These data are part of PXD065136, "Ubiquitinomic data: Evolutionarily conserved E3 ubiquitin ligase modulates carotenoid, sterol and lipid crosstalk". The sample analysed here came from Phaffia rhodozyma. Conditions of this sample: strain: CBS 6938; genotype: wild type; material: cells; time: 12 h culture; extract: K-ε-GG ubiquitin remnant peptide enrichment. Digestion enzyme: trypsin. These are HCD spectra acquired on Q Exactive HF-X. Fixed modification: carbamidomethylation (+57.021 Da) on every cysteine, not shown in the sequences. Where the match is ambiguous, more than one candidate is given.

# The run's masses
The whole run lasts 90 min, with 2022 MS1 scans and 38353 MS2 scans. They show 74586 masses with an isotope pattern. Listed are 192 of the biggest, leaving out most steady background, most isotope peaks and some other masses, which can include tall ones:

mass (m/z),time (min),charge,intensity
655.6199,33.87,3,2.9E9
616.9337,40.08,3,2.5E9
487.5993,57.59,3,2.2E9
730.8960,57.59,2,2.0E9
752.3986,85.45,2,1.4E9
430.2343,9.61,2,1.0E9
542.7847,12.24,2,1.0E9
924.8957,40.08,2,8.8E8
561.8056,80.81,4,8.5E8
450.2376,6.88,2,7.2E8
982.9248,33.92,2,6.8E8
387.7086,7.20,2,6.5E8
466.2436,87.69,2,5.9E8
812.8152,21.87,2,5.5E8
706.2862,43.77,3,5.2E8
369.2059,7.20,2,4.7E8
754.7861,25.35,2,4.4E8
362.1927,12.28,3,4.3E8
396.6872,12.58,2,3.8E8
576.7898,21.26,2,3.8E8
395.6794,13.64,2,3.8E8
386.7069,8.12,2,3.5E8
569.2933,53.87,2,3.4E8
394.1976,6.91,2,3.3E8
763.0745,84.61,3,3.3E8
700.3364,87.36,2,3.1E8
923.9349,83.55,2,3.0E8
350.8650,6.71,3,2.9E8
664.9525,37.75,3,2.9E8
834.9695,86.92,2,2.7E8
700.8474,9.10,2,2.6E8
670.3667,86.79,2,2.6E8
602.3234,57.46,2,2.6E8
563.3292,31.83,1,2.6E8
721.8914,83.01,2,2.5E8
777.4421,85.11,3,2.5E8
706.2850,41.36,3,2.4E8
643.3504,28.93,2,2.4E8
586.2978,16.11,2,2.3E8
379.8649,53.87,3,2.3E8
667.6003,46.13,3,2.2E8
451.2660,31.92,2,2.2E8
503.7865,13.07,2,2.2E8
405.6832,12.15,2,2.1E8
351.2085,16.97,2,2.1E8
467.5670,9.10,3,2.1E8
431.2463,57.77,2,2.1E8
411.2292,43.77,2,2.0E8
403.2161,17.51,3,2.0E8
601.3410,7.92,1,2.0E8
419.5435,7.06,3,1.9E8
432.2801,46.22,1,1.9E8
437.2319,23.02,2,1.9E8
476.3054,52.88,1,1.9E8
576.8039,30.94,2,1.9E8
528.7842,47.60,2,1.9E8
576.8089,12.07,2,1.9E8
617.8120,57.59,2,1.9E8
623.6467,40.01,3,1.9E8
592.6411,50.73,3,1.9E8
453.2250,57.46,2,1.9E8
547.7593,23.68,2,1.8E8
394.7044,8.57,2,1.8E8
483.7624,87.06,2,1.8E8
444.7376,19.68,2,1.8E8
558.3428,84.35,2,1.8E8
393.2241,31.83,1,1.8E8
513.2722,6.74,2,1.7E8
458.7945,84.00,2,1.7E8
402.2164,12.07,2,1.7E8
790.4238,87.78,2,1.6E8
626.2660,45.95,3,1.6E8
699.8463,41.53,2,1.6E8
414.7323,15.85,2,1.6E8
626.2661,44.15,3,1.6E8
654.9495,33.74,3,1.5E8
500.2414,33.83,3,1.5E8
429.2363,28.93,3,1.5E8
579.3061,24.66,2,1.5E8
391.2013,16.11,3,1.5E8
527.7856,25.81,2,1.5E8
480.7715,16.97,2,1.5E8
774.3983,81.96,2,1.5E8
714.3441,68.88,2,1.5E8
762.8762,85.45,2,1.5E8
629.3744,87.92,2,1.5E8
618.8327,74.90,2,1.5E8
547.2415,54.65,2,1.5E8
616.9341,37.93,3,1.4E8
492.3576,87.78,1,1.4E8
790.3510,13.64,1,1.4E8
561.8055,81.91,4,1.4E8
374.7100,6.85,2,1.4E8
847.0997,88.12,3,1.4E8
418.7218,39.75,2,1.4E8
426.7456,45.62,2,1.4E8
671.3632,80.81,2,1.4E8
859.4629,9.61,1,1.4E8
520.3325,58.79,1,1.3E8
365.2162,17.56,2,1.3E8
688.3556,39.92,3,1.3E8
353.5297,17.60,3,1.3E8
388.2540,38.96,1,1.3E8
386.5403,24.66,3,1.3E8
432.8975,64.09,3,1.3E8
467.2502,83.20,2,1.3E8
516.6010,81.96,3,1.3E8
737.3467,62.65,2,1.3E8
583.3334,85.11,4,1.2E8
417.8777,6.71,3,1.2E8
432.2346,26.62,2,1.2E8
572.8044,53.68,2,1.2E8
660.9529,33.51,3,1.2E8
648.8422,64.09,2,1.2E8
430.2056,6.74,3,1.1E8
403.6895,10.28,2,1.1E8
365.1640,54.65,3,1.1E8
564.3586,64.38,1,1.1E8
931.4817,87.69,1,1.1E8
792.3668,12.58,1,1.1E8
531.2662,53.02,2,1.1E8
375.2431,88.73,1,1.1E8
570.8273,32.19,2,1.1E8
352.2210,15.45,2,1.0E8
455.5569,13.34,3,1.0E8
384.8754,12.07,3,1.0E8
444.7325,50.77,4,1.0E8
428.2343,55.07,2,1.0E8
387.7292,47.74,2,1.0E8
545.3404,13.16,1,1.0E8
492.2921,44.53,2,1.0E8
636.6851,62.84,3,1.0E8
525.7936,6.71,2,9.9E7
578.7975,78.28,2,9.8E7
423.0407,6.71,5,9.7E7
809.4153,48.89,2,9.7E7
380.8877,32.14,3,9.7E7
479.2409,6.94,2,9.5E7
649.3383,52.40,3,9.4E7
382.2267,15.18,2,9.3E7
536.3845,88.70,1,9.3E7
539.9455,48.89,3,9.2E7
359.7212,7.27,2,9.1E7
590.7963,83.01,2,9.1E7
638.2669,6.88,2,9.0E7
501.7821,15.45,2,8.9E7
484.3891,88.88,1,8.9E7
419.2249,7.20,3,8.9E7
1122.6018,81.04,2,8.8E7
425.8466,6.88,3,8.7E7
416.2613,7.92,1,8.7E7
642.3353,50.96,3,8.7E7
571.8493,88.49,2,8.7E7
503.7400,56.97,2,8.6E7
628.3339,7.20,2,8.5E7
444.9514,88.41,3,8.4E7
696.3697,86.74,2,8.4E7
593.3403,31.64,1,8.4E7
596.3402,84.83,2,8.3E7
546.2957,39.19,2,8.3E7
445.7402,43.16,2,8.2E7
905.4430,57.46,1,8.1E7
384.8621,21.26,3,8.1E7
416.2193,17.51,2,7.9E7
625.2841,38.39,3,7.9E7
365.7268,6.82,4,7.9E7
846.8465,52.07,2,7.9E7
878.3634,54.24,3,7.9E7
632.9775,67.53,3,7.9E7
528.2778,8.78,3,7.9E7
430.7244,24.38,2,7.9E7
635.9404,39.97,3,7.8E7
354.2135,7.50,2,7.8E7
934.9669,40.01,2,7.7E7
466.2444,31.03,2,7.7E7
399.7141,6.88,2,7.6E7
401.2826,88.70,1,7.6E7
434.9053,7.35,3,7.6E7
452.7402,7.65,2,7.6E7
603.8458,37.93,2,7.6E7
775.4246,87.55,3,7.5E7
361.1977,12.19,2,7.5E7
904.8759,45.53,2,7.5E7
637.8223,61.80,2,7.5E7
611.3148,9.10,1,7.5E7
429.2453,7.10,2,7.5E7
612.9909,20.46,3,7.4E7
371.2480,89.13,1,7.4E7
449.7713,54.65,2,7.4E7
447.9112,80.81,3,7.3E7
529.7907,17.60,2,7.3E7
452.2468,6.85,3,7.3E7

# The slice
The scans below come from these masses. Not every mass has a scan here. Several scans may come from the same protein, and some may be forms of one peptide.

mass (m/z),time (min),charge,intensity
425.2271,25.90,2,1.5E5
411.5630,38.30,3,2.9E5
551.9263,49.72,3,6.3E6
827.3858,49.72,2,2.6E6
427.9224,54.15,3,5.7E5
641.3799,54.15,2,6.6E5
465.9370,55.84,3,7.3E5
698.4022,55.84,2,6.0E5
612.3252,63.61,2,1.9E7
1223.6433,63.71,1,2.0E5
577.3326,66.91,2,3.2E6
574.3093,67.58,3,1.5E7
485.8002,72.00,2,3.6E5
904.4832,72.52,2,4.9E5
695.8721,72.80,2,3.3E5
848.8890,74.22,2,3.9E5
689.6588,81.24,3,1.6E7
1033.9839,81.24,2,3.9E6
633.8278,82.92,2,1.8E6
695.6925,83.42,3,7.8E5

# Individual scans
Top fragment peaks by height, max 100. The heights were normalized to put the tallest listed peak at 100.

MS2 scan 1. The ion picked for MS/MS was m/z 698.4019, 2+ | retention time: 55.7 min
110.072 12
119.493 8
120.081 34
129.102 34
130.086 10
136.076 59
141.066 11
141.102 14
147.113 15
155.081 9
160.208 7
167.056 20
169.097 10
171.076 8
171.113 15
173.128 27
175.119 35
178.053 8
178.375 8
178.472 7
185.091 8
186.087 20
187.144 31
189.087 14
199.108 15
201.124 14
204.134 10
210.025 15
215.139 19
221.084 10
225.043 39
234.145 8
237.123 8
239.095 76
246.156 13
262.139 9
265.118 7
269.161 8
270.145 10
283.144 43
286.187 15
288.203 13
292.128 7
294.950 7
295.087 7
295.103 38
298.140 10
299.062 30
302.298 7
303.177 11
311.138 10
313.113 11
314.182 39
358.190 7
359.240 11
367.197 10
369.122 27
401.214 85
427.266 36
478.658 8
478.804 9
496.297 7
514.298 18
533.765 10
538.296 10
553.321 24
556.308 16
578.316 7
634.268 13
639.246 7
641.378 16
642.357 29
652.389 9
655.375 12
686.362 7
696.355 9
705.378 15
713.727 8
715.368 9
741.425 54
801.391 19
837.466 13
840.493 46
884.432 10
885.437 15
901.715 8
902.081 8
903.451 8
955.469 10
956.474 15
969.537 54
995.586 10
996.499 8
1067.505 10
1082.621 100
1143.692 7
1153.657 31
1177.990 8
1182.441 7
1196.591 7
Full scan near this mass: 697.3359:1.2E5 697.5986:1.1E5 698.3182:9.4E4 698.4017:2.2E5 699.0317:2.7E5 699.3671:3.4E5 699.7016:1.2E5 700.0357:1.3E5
Peptide call: K[+114.0429]ALEVVQIPER
Chance of being right: 0.99
Next best: none close
Protein: Glutamate dehydrogenase (gdhA, C6EVR5, Phaffia rhodozyma)
Interpreted peaks: 175.119 = y1; 286.187 = a2; 314.182 = b2; 401.214 = y3; 427.266 = b3; 514.298 = y4; 538.296 = b4-H2O; 556.308 = b4; 642.357 = y5; 655.375 = b5; 741.425 = y6; 840.493 = y7; 969.537 = y8; 995.586 = b8; 1082.621 = y9; 1153.657 = y10
Likely interfering peptide: FYQASTSELYGK [z=2] - 147.113 = y1; 204.134 = y2; 311.138 = b2; 367.197 = y3; 696.355 = y6; 884.432 = y8; 955.469 = y9

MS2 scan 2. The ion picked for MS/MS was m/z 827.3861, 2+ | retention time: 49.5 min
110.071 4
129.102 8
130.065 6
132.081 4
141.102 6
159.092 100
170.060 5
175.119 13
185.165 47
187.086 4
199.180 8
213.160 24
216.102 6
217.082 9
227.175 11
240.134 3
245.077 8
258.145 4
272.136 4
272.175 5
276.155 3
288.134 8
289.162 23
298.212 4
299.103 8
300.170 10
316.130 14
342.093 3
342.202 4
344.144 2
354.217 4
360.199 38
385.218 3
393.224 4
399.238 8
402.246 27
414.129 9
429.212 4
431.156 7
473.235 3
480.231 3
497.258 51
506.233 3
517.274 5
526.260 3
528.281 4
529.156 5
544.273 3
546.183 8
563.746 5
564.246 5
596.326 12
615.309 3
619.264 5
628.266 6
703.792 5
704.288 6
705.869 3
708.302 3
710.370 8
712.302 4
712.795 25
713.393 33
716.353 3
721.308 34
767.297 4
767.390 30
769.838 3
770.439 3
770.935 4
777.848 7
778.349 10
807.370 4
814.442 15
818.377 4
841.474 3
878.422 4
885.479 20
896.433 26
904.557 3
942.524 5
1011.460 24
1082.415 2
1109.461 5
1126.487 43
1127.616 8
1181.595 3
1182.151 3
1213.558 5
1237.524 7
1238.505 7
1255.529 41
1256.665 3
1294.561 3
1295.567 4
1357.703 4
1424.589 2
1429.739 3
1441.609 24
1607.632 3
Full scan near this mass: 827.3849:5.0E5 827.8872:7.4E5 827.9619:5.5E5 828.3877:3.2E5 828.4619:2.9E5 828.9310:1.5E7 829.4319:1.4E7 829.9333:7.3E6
Peptide call: VLWEDDEGNVHANR
Chance of being right: 0.99
Next best: none close
Protein: Glutamate dehydrogenase (gdhA, C6EVR5, Phaffia rhodozyma)
Interpreted peaks: 110.071 = imm. H; 159.092 = imm. W; 175.119 = y1; 185.165 = a2; 213.160 = b2; 217.082 = int(ED-CO); 245.077 = int(ED); 272.136 = y2-NH3; 272.175 = int(LW-CO); 288.134 = int(WE-CO); 289.162 = y2; 300.170 = int(LW); 316.130 = int(WE); 360.199 = y3; 399.238 = b3; 429.212 = int(LWE); 431.156 = int(WED); 480.231 = y4-NH3; 497.258 = y4; 506.233 = y9++; 528.281 = b4; 546.183 = int(WEDD); 563.746 = y10++; 564.246 = y10++ 13C; 596.326 = y5; 619.264 = y11-H2O++; 628.266 = y11++; 710.370 = y6; 712.302 = y12-H2O++; 712.795 = y12-NH3++; 721.308 = y12++; 767.390 = y7; 777.848 = y13++; 778.349 = y13++ 13C; 818.377 = precursor-H2O++; 878.422 = y8-H2O; 896.433 = y8; 1011.460 = y9; 1109.461 = y10-NH3; 1126.487 = y10; 1237.524 = y11-H2O; 1238.505 = y11-NH3; 1255.529 = y11; 1294.561 = b11; 1295.567 = b11 13C; 1424.589 = y12-NH3; 1441.609 = y12

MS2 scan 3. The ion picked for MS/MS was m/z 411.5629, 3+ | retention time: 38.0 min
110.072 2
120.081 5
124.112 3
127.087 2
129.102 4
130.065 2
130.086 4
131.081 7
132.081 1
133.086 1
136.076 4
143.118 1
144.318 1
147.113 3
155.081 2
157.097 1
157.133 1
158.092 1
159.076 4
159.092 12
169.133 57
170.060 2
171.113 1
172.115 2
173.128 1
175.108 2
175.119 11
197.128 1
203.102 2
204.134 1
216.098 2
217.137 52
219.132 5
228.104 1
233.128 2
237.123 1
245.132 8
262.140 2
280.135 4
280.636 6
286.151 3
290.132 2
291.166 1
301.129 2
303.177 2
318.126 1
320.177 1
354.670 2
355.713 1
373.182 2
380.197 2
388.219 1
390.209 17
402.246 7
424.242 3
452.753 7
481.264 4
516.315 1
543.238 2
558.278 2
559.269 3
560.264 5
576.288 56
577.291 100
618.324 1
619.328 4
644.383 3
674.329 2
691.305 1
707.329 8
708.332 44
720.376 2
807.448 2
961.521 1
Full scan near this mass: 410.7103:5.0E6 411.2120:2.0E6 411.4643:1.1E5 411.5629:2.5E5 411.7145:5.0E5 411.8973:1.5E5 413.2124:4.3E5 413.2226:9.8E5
Peptide call: SALGPYK[+114.0429]GGLR
Chance of being right: 0.90
Next best: none close
Protein: Glutamate dehydrogenase (gdhA, C6EVR5, Phaffia rhodozyma)
Interpreted peaks: 131.081 = a2; 136.076 = imm. Y; 158.092 = y1-NH3; 159.076 = b2; 175.119 = y1; 402.246 = y4; 452.753 = y7++; 481.264 = y8++; 644.383 = y5; 807.448 = y6; 961.521 = y8

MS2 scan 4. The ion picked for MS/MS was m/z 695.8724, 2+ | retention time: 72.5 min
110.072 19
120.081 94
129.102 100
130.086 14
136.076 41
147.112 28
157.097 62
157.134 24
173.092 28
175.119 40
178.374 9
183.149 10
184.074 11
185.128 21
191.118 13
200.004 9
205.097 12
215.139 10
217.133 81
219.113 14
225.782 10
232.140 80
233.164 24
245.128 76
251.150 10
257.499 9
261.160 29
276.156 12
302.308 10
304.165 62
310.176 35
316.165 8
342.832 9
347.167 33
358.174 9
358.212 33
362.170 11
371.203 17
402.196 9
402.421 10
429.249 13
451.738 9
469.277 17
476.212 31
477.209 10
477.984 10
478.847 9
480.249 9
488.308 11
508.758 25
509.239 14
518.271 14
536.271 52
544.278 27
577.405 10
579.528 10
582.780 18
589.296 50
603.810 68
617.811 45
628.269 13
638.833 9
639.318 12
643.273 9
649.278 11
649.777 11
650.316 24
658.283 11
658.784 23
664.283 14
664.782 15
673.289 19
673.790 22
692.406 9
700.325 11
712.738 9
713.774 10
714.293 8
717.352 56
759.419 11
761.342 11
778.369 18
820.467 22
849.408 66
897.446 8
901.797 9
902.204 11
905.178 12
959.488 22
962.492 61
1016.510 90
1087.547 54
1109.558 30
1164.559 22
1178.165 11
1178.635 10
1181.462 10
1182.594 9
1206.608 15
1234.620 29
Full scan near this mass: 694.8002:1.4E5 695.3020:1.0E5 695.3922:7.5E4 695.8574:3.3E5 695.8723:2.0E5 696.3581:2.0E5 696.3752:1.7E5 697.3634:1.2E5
Peptide call: LAPFLAQNPEYK
Chance of being right: 0.99
Next best: none close
Protein: Glutamate dehydrogenase (gdhA, C6EVR5, Phaffia rhodozyma)
Interpreted peaks: 120.081 = imm. F; 129.102 = y1-H2O; 130.086 = y1-NH3; 136.076 = imm. Y; 147.112 = y1; 157.134 = a2; 185.128 = b2; 310.176 = y2; 316.165 = int(APF); 358.212 = int(PFL); 429.249 = b4; 536.271 = y4; 603.810 = y10++; 650.316 = y5; 761.342 = y6-NH3; 778.369 = y6; 849.408 = y7; 962.492 = y8; 1109.558 = y9; 1206.608 = y10

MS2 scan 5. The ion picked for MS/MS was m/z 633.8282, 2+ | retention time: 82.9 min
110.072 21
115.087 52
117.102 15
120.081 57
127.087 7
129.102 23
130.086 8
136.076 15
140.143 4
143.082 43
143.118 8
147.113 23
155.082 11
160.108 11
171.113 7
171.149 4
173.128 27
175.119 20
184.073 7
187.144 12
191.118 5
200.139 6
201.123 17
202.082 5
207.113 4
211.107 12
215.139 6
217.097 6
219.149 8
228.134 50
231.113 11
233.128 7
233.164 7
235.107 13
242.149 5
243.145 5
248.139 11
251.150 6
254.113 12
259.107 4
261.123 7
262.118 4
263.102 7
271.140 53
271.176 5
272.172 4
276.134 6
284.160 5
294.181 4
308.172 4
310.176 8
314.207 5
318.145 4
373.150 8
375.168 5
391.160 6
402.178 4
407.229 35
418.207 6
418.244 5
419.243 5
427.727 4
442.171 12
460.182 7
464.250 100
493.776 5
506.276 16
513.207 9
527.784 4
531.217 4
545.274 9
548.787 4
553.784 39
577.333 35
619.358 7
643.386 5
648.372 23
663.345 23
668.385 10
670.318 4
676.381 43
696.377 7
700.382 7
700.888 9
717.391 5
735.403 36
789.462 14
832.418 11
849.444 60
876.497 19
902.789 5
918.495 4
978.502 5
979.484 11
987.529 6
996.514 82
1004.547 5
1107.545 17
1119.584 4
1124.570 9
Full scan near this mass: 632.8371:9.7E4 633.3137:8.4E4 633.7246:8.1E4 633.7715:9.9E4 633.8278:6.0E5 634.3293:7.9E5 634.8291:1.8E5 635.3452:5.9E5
Peptide call: [+43.0058]-VQFNSALGPYK
Chance of being right: 0.80
Next best: none close
Protein: Glutamate dehydrogenase (gdhA, C6EVR5, Phaffia rhodozyma), if the peptide is right
Interpreted peaks: 115.087 = a1; 120.081 = imm. F; 127.087 = int(GP-CO); 129.102 = y1-H2O; 130.086 = y1-NH3; 136.076 = imm. Y; 143.082 = b1; 143.118 = int(LG-CO); 147.113 = y1; 155.082 = int(GP); 171.113 = int(LG); 184.073 = int(NS-H2O); 202.082 = int(NS); 233.128 = int(PY-CO); 242.149 = int(ALG); 243.145 = a2; 248.139 = int(QF-CO); 254.113 = b2-NH3; 261.123 = int(PY); 262.118 = int(FN); 271.140 = b2; 276.134 = int(QF); 310.176 = y2; 318.145 = int(GPY); 407.229 = y3; 418.207 = b3; 464.250 = y4; 553.784 = y10-H2O++; 577.333 = y5; 648.372 = y6; 717.391 = y7-H2O; 735.403 = y7; 832.418 = y8-NH3; 849.444 = y8; 978.502 = y9-H2O; 979.484 = y9-NH3; 996.514 = y9; 1107.545 = y10-NH3; 1124.570 = y10

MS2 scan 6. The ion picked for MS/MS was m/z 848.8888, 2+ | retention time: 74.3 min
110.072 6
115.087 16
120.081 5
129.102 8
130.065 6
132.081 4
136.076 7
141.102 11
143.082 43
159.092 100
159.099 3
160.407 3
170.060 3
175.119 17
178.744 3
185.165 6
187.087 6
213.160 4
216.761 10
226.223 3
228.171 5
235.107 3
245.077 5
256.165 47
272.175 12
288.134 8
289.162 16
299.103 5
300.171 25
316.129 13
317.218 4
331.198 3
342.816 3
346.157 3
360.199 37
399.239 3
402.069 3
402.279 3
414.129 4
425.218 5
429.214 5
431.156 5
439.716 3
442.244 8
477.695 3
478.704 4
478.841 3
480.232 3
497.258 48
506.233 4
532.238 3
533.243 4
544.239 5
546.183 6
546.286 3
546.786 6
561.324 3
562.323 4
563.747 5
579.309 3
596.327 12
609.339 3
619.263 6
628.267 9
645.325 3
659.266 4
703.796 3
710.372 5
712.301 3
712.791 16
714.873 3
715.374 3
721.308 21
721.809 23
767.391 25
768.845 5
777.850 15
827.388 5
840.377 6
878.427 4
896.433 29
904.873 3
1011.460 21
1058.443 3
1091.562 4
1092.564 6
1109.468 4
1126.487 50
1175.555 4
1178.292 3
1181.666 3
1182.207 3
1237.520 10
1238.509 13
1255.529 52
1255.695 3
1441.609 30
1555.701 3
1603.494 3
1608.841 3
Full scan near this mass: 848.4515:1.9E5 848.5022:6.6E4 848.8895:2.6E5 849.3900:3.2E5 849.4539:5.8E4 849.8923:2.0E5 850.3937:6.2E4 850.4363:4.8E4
Relative to scan 2, the neutral mass is about 43.01 Da heavier. Recurring here: that scan's y9++, y10, y10++, y11, y11++, y12, y12++ and y13++. Shifted by that mass: that scan's b2 to 256.165, b3 to 442.244.
Peptide call: [+43.0058]-VLWEDDEGNVHANR
Chance of being right: 0.85
Next best: none close
Protein: Glutamate dehydrogenase (gdhA, C6EVR5, Phaffia rhodozyma)
Interpreted peaks: 110.072 = imm. H; 115.087 = a1; 143.082 = b1; 159.092 = imm. W; 175.119 = y1; 228.171 = a2; 245.077 = int(ED); 256.165 = b2; 272.175 = int(LW-CO); 288.134 = int(WE-CO); 289.162 = y2; 300.171 = int(LW); 316.129 = int(WE); 360.199 = y3; 429.214 = int(LWE); 431.156 = int(WED); 439.716 = y8-H2O++; 442.244 = b3; 480.232 = y4-NH3; 497.258 = y4; 506.233 = y9++; 544.239 = int(LWED); 546.183 = int(WEDD); 563.747 = y10++; 596.327 = y5; 619.263 = y11-H2O++; 628.267 = y11++; 710.372 = y6; 712.301 = y12-H2O++; 712.791 = y12-NH3++; 721.308 = y12++; 721.809 = y12++ 13C; 767.391 = y7; 768.845 = y13-H2O++; 777.850 = y13++; 840.377 = precursor-NH3++; 878.427 = y8-H2O; 896.433 = y8; 1011.460 = y9; 1109.468 = y10-NH3; 1126.487 = y10; 1237.520 = y11-H2O; 1238.509 = y11-NH3; 1255.529 = y11; 1441.609 = y12

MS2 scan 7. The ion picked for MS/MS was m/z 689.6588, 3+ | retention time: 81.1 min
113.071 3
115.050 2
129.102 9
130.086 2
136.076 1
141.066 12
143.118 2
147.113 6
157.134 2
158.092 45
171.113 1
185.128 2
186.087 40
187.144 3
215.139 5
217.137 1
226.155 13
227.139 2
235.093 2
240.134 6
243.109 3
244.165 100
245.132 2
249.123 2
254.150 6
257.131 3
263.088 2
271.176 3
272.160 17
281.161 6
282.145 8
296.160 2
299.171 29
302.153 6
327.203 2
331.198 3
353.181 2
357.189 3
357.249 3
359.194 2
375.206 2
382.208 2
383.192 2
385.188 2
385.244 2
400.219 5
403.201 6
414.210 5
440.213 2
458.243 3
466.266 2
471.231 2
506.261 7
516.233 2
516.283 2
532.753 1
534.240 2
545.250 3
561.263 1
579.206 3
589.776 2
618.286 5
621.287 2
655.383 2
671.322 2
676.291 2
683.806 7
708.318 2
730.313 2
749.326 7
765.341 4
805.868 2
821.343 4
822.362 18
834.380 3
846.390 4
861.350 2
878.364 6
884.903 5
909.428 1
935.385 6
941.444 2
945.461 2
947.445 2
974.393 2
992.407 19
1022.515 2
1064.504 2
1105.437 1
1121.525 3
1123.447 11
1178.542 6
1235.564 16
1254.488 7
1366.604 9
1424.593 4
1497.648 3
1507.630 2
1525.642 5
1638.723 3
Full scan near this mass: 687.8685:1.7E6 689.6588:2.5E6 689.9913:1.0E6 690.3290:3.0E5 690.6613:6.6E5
Peptide call: NALTGLMMGGGK[+114.0429]GGSDFDPK
Chance of being right: 0.99
Next best: none close
Protein: Glutamate dehydrogenase (gdhA, C6EVR5, Phaffia rhodozyma)
Interpreted peaks: 115.050 = int(GG); 129.102 = y1-H2O; 130.086 = y1-NH3; 143.118 = int(GL-CO); 147.113 = y1; 157.134 = int(AL-CO); 158.092 = a2; 171.113 = int(GL); 185.128 = int(AL); 186.087 = b2; 187.144 = int(LT-CO); 215.139 = int(LT); 217.137 = int(LM-CO); 226.155 = y2-H2O; 227.139 = y2-NH3; 235.093 = int(MM-CO); 244.165 = y2; 245.132 = int(LM); 254.150 = int(LTG-H2O); 263.088 = int(MM); 271.176 = a3; 272.160 = int(LTG); 281.161 = b3-H2O; 282.145 = b3-NH3; 299.171 = b3; 302.153 = int(GLM); 357.189 = int(GGK[+114.0429]); 359.194 = y3; 382.208 = b4-H2O; 383.192 = b4-NH3; 385.244 = int(LTGL); 400.219 = b4; 403.201 = int(TGLM); 414.210 = int(GGGK[+114.0429]); 440.213 = b5-NH3; 506.261 = y4; 532.753 = y9++; 561.263 = y10++; 589.776 = y11++; 618.286 = y12++; 621.287 = y5; 671.322 = b14-H2O++; 683.806 = y13++; 708.318 = y6; 749.326 = y14++; 765.341 = y7; 805.868 = y15++; 822.362 = y8; 834.380 = y16++; 884.903 = y17++; 941.444 = y18++; 1064.504 = y9; 1121.525 = y10; 1178.542 = y11; 1235.564 = y12; 1366.604 = y13; 1497.648 = y14

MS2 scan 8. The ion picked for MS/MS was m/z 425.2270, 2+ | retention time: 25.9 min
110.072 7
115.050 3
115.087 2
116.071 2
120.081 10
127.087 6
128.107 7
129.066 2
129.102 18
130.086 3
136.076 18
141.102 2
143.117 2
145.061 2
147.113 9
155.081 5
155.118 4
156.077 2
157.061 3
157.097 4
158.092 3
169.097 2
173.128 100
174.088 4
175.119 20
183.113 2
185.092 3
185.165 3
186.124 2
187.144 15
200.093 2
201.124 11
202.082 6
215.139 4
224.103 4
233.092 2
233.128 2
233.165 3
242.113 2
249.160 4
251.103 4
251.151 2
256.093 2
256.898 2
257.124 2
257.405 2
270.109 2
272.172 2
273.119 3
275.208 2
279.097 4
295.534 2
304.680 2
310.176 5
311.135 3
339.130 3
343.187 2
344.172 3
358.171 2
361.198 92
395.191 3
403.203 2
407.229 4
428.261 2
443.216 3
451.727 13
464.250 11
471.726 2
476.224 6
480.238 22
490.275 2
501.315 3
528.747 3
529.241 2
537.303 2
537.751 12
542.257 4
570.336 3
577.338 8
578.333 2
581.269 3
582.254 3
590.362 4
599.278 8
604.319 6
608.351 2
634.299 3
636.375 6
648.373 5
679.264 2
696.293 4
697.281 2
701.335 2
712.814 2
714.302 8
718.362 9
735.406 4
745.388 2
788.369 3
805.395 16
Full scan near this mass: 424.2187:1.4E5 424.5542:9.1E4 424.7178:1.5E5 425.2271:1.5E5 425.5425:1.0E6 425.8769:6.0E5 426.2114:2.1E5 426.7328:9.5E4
Peptide call: NSALGPYK
Chance of being right: 0.90
Next best: none close
Protein: Glutamate dehydrogenase (gdhA, C6EVR5, Phaffia rhodozyma)
Interpreted peaks: 129.102 = y1-H2O; 130.086 = y1-NH3; 136.076 = imm. Y; 147.113 = y1; 174.088 = a2; 202.082 = b2; 256.093 = b3-NH3; 273.119 = b3; 310.176 = y2; 407.229 = y3; 464.250 = y4; 577.338 = y5; 648.373 = y6; 735.406 = y7

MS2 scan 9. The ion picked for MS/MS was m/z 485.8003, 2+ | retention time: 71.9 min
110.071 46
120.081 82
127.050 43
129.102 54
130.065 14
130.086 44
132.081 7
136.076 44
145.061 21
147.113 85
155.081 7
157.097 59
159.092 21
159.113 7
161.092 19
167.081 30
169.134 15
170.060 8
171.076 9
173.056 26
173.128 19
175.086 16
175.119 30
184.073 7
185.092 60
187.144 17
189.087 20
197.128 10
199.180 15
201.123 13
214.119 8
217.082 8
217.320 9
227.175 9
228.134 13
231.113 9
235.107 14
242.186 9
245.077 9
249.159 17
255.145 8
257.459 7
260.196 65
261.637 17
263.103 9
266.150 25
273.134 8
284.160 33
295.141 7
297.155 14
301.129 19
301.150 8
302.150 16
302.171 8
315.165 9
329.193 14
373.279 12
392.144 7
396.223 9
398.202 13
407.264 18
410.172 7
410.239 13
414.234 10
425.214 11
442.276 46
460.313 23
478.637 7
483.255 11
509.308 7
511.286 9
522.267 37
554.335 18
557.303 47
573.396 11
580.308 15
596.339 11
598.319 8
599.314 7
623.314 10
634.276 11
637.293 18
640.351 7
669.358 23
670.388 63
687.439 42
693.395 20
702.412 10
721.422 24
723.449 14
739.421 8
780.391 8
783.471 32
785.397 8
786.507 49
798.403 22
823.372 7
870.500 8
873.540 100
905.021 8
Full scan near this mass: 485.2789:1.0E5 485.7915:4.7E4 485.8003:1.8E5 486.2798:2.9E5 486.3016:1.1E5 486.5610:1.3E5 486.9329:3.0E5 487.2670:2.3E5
Peptide call: PSVNLSILK
Chance of being right: 0.99
Next best: none close
Protein: Glutamate dehydrogenase (gdhA, C6EVR5, Phaffia rhodozyma)
Interpreted peaks: 129.102 = y1-H2O; 130.086 = y1-NH3; 147.113 = y1; 157.097 = a2; 167.081 = b2-H2O; 185.092 = b2; 242.186 = y2-H2O; 260.196 = y2; 266.150 = b3-H2O; 284.160 = b3; 297.155 = int(NLS-H2O); 301.150 = int(SVN); 315.165 = int(NLS); 373.279 = y3; 398.202 = b4; 414.234 = int(SVNL); 460.313 = y4; 511.286 = b5; 573.396 = y5; 580.308 = b6-H2O; 598.319 = b6; 687.439 = y6; 693.395 = b7-H2O; 786.507 = y7; 873.540 = y8

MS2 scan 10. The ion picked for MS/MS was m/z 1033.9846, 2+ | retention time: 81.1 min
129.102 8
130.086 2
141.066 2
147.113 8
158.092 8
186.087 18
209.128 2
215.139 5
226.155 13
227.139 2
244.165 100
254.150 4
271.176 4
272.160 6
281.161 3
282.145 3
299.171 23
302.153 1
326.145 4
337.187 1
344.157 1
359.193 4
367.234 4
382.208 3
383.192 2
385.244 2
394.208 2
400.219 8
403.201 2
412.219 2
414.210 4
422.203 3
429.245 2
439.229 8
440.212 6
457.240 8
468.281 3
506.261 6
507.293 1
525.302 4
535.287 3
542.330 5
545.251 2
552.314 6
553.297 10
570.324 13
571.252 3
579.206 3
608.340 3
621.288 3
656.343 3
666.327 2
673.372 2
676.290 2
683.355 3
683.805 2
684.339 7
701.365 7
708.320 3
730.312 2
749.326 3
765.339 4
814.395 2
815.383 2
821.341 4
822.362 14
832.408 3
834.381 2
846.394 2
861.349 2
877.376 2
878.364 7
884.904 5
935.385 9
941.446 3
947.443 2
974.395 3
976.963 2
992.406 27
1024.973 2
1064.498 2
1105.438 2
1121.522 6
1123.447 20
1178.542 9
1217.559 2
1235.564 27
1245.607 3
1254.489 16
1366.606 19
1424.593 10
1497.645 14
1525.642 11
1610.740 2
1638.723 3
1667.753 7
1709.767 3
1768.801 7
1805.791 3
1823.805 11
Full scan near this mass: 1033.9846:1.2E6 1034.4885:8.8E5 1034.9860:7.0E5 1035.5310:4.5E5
The same neutral mass as scan 7, in a different charge state and at about the same time. Recurring here: that scan's y12, y13, y13++, y14, y14++, y16++, y17++ and y18++.
Peptide call: NALTGLMMGGGK[+114.0429]GGSDFDPK
Chance of being right: 0.99
Next best: none close
Protein: Glutamate dehydrogenase (gdhA, C6EVR5, Phaffia rhodozyma)
Interpreted peaks: 129.102 = y1-H2O; 130.086 = y1-NH3; 147.113 = y1; 158.092 = a2; 186.087 = b2; 215.139 = int(LT); 226.155 = y2-H2O; 227.139 = y2-NH3; 244.165 = y2; 254.150 = int(LTG-H2O); 271.176 = a3; 272.160 = int(LTG); 281.161 = b3-H2O; 282.145 = b3-NH3; 299.171 = b3; 302.153 = int(GLM); 359.193 = y3; 382.208 = b4-H2O; 383.192 = b4-NH3; 385.244 = int(LTGL); 400.219 = b4; 403.201 = int(TGLM); 414.210 = int(GGGK[+114.0429]); 429.245 = a5; 439.229 = b5-H2O; 440.212 = b5-NH3; 457.240 = b5; 506.261 = y4; 542.330 = a6; 552.314 = b6-H2O; 553.297 = b6-NH3; 570.324 = b6; 621.288 = y5; 673.372 = a7; 683.355 = b7-H2O; 683.805 = y13++; 684.339 = b7-NH3; 701.365 = b7; 708.320 = y6; 749.326 = y14++; 765.339 = y7; 814.395 = b8-H2O; 815.383 = b8-NH3; 822.362 = y8; 832.408 = b8; 834.381 = y16++; 884.904 = y17++; 941.446 = y18++; 976.963 = y19++; 1024.973 = precursor-H2O++; 1064.498 = y9; 1121.522 = y10; 1178.542 = y11; 1217.559 = y12-H2O; 1235.564 = y12; 1245.607 = b12; 1366.606 = y13; 1497.645 = y14; 1610.740 = y15; 1667.753 = y16; 1768.801 = y17; 1805.791 = b18-H2O; 1823.805 = b18

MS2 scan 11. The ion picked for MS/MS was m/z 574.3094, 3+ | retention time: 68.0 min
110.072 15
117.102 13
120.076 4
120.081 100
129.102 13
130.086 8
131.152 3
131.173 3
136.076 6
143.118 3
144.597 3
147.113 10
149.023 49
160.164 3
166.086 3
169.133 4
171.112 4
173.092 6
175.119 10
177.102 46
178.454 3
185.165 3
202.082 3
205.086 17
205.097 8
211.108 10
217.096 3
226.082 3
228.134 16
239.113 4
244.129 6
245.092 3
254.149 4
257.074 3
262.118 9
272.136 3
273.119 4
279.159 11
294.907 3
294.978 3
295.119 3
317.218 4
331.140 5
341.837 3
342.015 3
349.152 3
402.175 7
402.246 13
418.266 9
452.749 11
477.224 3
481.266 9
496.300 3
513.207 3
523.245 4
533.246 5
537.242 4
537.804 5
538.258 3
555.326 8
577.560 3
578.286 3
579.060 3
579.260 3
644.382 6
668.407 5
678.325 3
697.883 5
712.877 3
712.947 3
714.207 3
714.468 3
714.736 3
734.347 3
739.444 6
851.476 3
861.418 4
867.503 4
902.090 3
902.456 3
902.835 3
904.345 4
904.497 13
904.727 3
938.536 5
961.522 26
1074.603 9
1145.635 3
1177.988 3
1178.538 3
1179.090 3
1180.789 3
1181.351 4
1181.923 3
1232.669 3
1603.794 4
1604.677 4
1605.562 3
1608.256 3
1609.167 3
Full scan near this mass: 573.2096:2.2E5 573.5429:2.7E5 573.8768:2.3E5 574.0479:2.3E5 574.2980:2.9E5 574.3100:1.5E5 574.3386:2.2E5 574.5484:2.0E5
Relative to scan 3, the neutral mass is about 488.24 Da heavier. The peaks in common include that scan's y1, y4, y5, y7++, y8 and y8++.
Peptide call: VQFNSALGPYK[+114.0429]GGLR
Chance of being right: 0.99
Next best: none close
Protein: Glutamate dehydrogenase (gdhA, C6EVR5, Phaffia rhodozyma)
Interpreted peaks: 120.081 = imm. F; 136.076 = imm. Y; 175.119 = y1; 211.108 = b2-NH3; 228.134 = b2; 273.119 = int(NSA); 331.140 = int(FNS-H2O); 349.152 = int(FNS); 402.246 = y4; 452.749 = y7++; 481.266 = y8++; 537.804 = y9++; 644.382 = y5; 904.497 = y7; 961.522 = y8; 1074.603 = y9; 1145.635 = y10; 1232.669 = y11

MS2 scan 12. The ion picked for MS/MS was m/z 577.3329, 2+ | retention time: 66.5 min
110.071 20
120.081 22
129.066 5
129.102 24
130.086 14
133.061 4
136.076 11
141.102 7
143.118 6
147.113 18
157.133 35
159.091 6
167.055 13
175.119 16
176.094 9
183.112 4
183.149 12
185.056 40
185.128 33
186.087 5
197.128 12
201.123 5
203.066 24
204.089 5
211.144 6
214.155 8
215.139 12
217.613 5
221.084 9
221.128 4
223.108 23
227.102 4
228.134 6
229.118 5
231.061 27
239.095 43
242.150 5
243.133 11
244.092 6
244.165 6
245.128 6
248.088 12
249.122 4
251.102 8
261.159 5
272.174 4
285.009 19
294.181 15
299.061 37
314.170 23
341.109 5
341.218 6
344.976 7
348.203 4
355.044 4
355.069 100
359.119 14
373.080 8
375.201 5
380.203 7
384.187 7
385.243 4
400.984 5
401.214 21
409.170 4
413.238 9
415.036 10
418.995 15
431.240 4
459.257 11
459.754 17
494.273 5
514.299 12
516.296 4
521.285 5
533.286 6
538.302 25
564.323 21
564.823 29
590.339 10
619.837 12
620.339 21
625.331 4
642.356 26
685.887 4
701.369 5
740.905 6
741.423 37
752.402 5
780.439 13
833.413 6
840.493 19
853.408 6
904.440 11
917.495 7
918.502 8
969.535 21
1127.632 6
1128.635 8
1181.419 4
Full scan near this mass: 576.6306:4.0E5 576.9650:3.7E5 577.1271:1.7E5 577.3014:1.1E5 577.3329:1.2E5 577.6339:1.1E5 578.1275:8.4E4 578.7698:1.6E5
Against scan 1, the neutral mass is about 242.14 Da lighter. Shared peaks include scan 1's y1, y3, y4, y5, y6, y7 and y8. Moved by the same mass: scan 1's b3 to 185.128 (b2 here), b4 to 314.170 (b3 here), b5 to 413.238 (b4 here).
Peptide call: ALEVVQIPER
Chance of being right: 0.99
Next best: none close
Protein: Glutamate dehydrogenase (gdhA, C6EVR5, Phaffia rhodozyma)
Interpreted peaks: 157.133 = a2; 175.119 = y1; 185.128 = b2; 314.170 = b3; 341.218 = int(VQI); 384.187 = y3-NH3; 385.243 = a4; 401.214 = y3; 413.238 = b4; 514.299 = y4; 625.331 = y5-NH3; 642.356 = y5; 741.423 = y6; 840.493 = y7; 969.535 = y8

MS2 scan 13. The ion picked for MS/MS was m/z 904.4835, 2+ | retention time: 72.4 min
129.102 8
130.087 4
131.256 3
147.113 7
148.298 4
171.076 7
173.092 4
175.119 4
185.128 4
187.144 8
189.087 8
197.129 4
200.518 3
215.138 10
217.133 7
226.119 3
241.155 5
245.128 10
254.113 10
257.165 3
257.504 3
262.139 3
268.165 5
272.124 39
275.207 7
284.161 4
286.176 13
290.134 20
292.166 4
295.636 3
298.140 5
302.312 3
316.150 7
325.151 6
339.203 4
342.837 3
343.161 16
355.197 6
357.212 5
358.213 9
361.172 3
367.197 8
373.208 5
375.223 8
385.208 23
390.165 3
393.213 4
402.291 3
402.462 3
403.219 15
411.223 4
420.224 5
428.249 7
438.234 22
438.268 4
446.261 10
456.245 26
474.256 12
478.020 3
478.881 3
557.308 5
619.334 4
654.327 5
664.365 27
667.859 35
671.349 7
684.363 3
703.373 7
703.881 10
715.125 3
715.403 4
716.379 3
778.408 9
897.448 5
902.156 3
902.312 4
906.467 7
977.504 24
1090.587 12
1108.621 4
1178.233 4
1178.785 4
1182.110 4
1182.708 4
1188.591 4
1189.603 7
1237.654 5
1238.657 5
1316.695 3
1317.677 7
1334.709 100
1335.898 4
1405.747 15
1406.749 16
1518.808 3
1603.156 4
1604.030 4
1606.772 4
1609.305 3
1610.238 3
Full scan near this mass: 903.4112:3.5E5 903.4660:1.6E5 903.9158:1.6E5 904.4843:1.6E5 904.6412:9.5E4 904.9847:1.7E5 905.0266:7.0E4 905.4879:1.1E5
Peptide call: TSTLAPFLAQNPEYKK
Chance of being right: 0.99
Next best: none close
Protein: Glutamate dehydrogenase (gdhA, C6EVR5, Phaffia rhodozyma)
Interpreted peaks: 129.102 = y1-H2O; 130.087 = y1-NH3; 147.113 = y1; 171.076 = b2-H2O; 185.128 = int(LA); 187.144 = int(TL-CO); 189.087 = b2; 197.129 = int(TL-H2O); 215.138 = int(TL); 217.133 = int(PF-CO); 245.128 = int(PF); 262.139 = a3; 268.165 = int(TLA-H2O); 272.124 = b3-H2O; 275.207 = y2; 286.176 = int(TLA); 290.134 = b3; 292.166 = int(YK); 358.213 = int(PFL); 373.208 = int(STLA); 375.223 = a4; 385.208 = b4-H2O; 390.165 = int(PEY); 403.219 = b4; 438.268 = y3; 446.261 = a5; 456.245 = b5-H2O; 474.256 = b5; 557.308 = int(PFLAQ); 619.334 = y10++; 664.365 = y5; 667.859 = y11++; 671.349 = int(PFLAQN); 703.373 = y12++; 703.881 = y12++ 13C; 778.408 = y6; 906.467 = y7; 977.504 = y8; 1090.587 = y9; 1237.654 = y10; 1238.657 = y10 13C; 1316.695 = y11-H2O; 1317.677 = y11-NH3; 1334.709 = y11; 1405.747 = y12; 1406.749 = y12 13C

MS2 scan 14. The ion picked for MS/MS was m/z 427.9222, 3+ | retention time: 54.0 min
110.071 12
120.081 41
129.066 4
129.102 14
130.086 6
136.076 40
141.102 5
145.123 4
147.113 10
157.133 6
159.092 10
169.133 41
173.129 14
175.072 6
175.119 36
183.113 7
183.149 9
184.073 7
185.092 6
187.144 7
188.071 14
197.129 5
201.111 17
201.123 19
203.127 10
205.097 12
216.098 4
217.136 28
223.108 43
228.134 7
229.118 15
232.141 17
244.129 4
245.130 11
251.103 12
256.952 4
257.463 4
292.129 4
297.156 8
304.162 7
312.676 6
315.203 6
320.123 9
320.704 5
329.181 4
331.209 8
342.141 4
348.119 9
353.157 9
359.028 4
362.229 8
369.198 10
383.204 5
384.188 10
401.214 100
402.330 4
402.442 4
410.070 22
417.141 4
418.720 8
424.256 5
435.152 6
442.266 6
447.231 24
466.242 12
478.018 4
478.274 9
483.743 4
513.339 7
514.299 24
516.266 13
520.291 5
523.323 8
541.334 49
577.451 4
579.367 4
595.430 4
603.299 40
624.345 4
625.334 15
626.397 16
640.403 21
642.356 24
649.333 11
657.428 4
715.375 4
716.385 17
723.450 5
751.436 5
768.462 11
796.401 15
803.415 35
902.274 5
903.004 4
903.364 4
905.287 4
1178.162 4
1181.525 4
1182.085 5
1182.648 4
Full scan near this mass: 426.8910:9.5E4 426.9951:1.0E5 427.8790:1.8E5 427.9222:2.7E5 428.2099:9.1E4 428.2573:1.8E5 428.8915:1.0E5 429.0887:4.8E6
Against scan 1, the neutral mass is about 114.04 Da lighter. The peaks in common include that scan's y1, y3, y4 and y5. Moved by the same mass: that scan's b4 to 442.266, b5 to 541.334.
Peptide call: KALEVVQIPER
Chance of being right: 0.99
Next best: none close
Protein: Glutamate dehydrogenase (gdhA, C6EVR5, Phaffia rhodozyma)
Interpreted peaks: 175.119 = y1; 183.113 = b2-NH3; 201.111 = y3++; 304.162 = y2; 312.676 = y5-H2O++; 320.704 = b6++; 383.204 = y3-H2O; 384.188 = y3-NH3; 401.214 = y3; 424.256 = b4-H2O; 442.266 = b4; 513.339 = a5; 514.299 = y4; 523.323 = b5-H2O; 541.334 = b5; 624.345 = y5-H2O; 625.334 = y5-NH3; 640.403 = b6; 642.356 = y5; 751.436 = b7-NH3; 768.462 = b7
Likely interfering peptide: IDSYSLSFHGR [z=3] - 229.118 = b2; 232.141 = y2; 369.198 = y3; 516.266 = y4; 603.299 = y5; 716.385 = y6; 803.415 = y7

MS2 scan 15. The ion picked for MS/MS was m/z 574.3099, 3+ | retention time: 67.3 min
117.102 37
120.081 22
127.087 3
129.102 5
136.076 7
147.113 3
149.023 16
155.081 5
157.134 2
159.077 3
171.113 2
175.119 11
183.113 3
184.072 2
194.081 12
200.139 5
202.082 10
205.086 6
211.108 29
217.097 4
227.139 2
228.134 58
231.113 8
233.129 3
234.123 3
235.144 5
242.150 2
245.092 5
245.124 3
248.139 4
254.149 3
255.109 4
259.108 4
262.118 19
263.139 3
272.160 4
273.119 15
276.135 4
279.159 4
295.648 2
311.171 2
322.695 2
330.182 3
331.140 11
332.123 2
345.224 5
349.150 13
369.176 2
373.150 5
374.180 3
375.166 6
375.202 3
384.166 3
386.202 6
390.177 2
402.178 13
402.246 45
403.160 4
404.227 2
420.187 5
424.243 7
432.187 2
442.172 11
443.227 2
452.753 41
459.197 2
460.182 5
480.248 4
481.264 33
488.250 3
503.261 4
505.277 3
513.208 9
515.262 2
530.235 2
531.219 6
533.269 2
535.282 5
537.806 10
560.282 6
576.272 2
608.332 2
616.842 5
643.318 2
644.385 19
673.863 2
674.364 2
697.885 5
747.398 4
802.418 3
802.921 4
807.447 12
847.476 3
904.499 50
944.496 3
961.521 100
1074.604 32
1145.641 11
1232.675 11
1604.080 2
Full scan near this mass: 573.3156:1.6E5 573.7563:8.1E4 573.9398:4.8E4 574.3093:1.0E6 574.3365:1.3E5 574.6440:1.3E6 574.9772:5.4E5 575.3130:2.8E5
Same precursor as scan 11. Shared peaks include scan 11's y7, y7++, y8, y8++, y9, y9++, y10 and y11.
Peptide call: VQFNSALGPYK[+114.0429]GGLR
Chance of being right: 0.99
Next best: none close
Protein: Glutamate dehydrogenase (gdhA, C6EVR5, Phaffia rhodozyma)
Interpreted peaks: 120.081 = imm. F; 127.087 = int(GP-CO); 136.076 = imm. Y; 155.081 = int(GP); 159.077 = int(SA); 171.113 = int(LG); 175.119 = y1; 184.072 = int(NS-H2O); 200.139 = a2; 202.082 = int(NS); 211.108 = b2-NH3; 228.134 = b2; 234.123 = int(FN-CO); 242.150 = int(ALG); 248.139 = int(QF-CO); 254.149 = int(SAL-H2O); 255.109 = int(NSA-H2O); 262.118 = int(FN); 272.160 = int(SAL); 273.119 = int(NSA); 276.135 = int(QF); 322.695 = y5++; 331.140 = int(FNS-H2O); 345.224 = y3; 349.150 = int(FNS); 375.202 = b3; 386.202 = int(NSAL); 390.177 = int(QFN); 402.246 = y4; 404.227 = y6++; 420.187 = int(FNSA); 452.753 = y7++; 481.264 = y8++; 503.261 = int(PYK[+114.0429]); 537.806 = y9++; 560.282 = int(GPYK[+114.0429]); 576.272 = b5; 608.332 = y11-NH3++; 616.842 = y11++; 644.385 = y5; 673.863 = y12++; 674.364 = y12++ 13C; 747.398 = y13++; 802.418 = y14-H2O++; 802.921 = y14-H2O++ 13C; 807.447 = y6; 904.499 = y7; 944.496 = y8-NH3; 961.521 = y8; 1074.604 = y9; 1145.641 = y10; 1232.675 = y11

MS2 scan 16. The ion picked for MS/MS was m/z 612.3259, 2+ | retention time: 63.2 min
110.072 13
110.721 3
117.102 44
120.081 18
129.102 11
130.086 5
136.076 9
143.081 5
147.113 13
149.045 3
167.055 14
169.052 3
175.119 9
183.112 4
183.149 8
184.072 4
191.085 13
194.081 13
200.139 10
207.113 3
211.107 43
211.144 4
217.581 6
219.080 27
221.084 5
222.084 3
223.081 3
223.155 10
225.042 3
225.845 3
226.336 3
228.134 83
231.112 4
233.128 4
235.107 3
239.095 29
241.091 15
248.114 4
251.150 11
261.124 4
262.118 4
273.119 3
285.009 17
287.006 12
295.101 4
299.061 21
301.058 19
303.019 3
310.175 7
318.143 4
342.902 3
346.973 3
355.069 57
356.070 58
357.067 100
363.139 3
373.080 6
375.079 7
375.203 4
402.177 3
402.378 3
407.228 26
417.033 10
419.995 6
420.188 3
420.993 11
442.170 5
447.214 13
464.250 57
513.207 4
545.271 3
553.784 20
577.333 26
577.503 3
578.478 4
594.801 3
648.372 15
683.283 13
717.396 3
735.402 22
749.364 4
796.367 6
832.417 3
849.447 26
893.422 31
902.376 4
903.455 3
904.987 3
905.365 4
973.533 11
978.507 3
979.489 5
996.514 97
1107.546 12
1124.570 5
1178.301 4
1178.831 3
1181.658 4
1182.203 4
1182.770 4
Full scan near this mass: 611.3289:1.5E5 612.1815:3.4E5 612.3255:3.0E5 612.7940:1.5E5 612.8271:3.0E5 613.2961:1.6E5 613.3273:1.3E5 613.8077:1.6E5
Against scan 8, this peptide measures about 374.20 Da heavier. Shared peaks include scan 8's y1, y2, y3, y4, y5, y6 and y7.
Peptide call: VQFNSALGPYK
Chance of being right: 0.99
Next best: none close
Protein: Glutamate dehydrogenase (gdhA, C6EVR5, Phaffia rhodozyma)
Interpreted peaks: 120.081 = imm. F; 129.102 = y1-H2O; 130.086 = y1-NH3; 136.076 = imm. Y; 147.113 = y1; 200.139 = a2; 211.107 = b2-NH3; 228.134 = b2; 273.119 = int(NSA); 310.175 = y2; 318.143 = int(GPY); 375.203 = b3; 407.228 = y3; 420.188 = int(FNSA); 464.250 = y4; 553.784 = y10-H2O++; 577.333 = y5; 648.372 = y6; 717.396 = y7-H2O; 735.402 = y7; 832.417 = y8-NH3; 849.447 = y8; 978.507 = y9-H2O; 979.489 = y9-NH3; 996.514 = y9; 1107.546 = y10-NH3; 1124.570 = y10

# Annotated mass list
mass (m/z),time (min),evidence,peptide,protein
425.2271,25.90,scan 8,NSALGPYK,gdhA
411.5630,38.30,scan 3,SALGPYK[+114.0429]GGLR,gdhA
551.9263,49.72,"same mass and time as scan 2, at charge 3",VLWEDDEGNVHANR,gdhA
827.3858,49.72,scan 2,VLWEDDEGNVHANR,gdhA
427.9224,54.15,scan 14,KALEVVQIPER,gdhA
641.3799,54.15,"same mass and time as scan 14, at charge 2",KALEVVQIPER,gdhA
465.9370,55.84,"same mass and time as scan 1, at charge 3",K[+114.0429]ALEVVQIPER,gdhA
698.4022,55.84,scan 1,K[+114.0429]ALEVVQIPER,gdhA
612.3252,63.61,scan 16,VQFNSALGPYK,gdhA
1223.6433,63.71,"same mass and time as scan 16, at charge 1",VQFNSALGPYK,gdhA
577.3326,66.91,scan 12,ALEVVQIPER,gdhA
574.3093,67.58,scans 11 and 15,VQFNSALGPYK[+114.0429]GGLR,gdhA
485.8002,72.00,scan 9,PSVNLSILK,gdhA
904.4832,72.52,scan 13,TSTLAPFLAQNPEYKK,gdhA
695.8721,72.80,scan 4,LAPFLAQNPEYK,gdhA
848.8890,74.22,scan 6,[+43.0058]-VLWEDDEGNVHANR,gdhA
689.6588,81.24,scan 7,NALTGLMMGGGK[+114.0429]GGSDFDPK,gdhA
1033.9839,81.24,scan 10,NALTGLMMGGGK[+114.0429]GGSDFDPK,gdhA
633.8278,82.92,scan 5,[+43.0058]-VQFNSALGPYK (uncertain),"gdhA, if the peptide is right"
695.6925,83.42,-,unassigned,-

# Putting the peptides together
- Scans 1, 2, 3, 4, 6, 7, 8, 9, 10, 11, 12, 13, 14, 15 and 16: 11 peptides of Glutamate dehydrogenase (gdhA, C6EVR5, Phaffia rhodozyma). These scans cover residues 18-43, 49-62, 66-80, 83-91 and 101-120 of its 455 residues. Scan 5 may belong here too.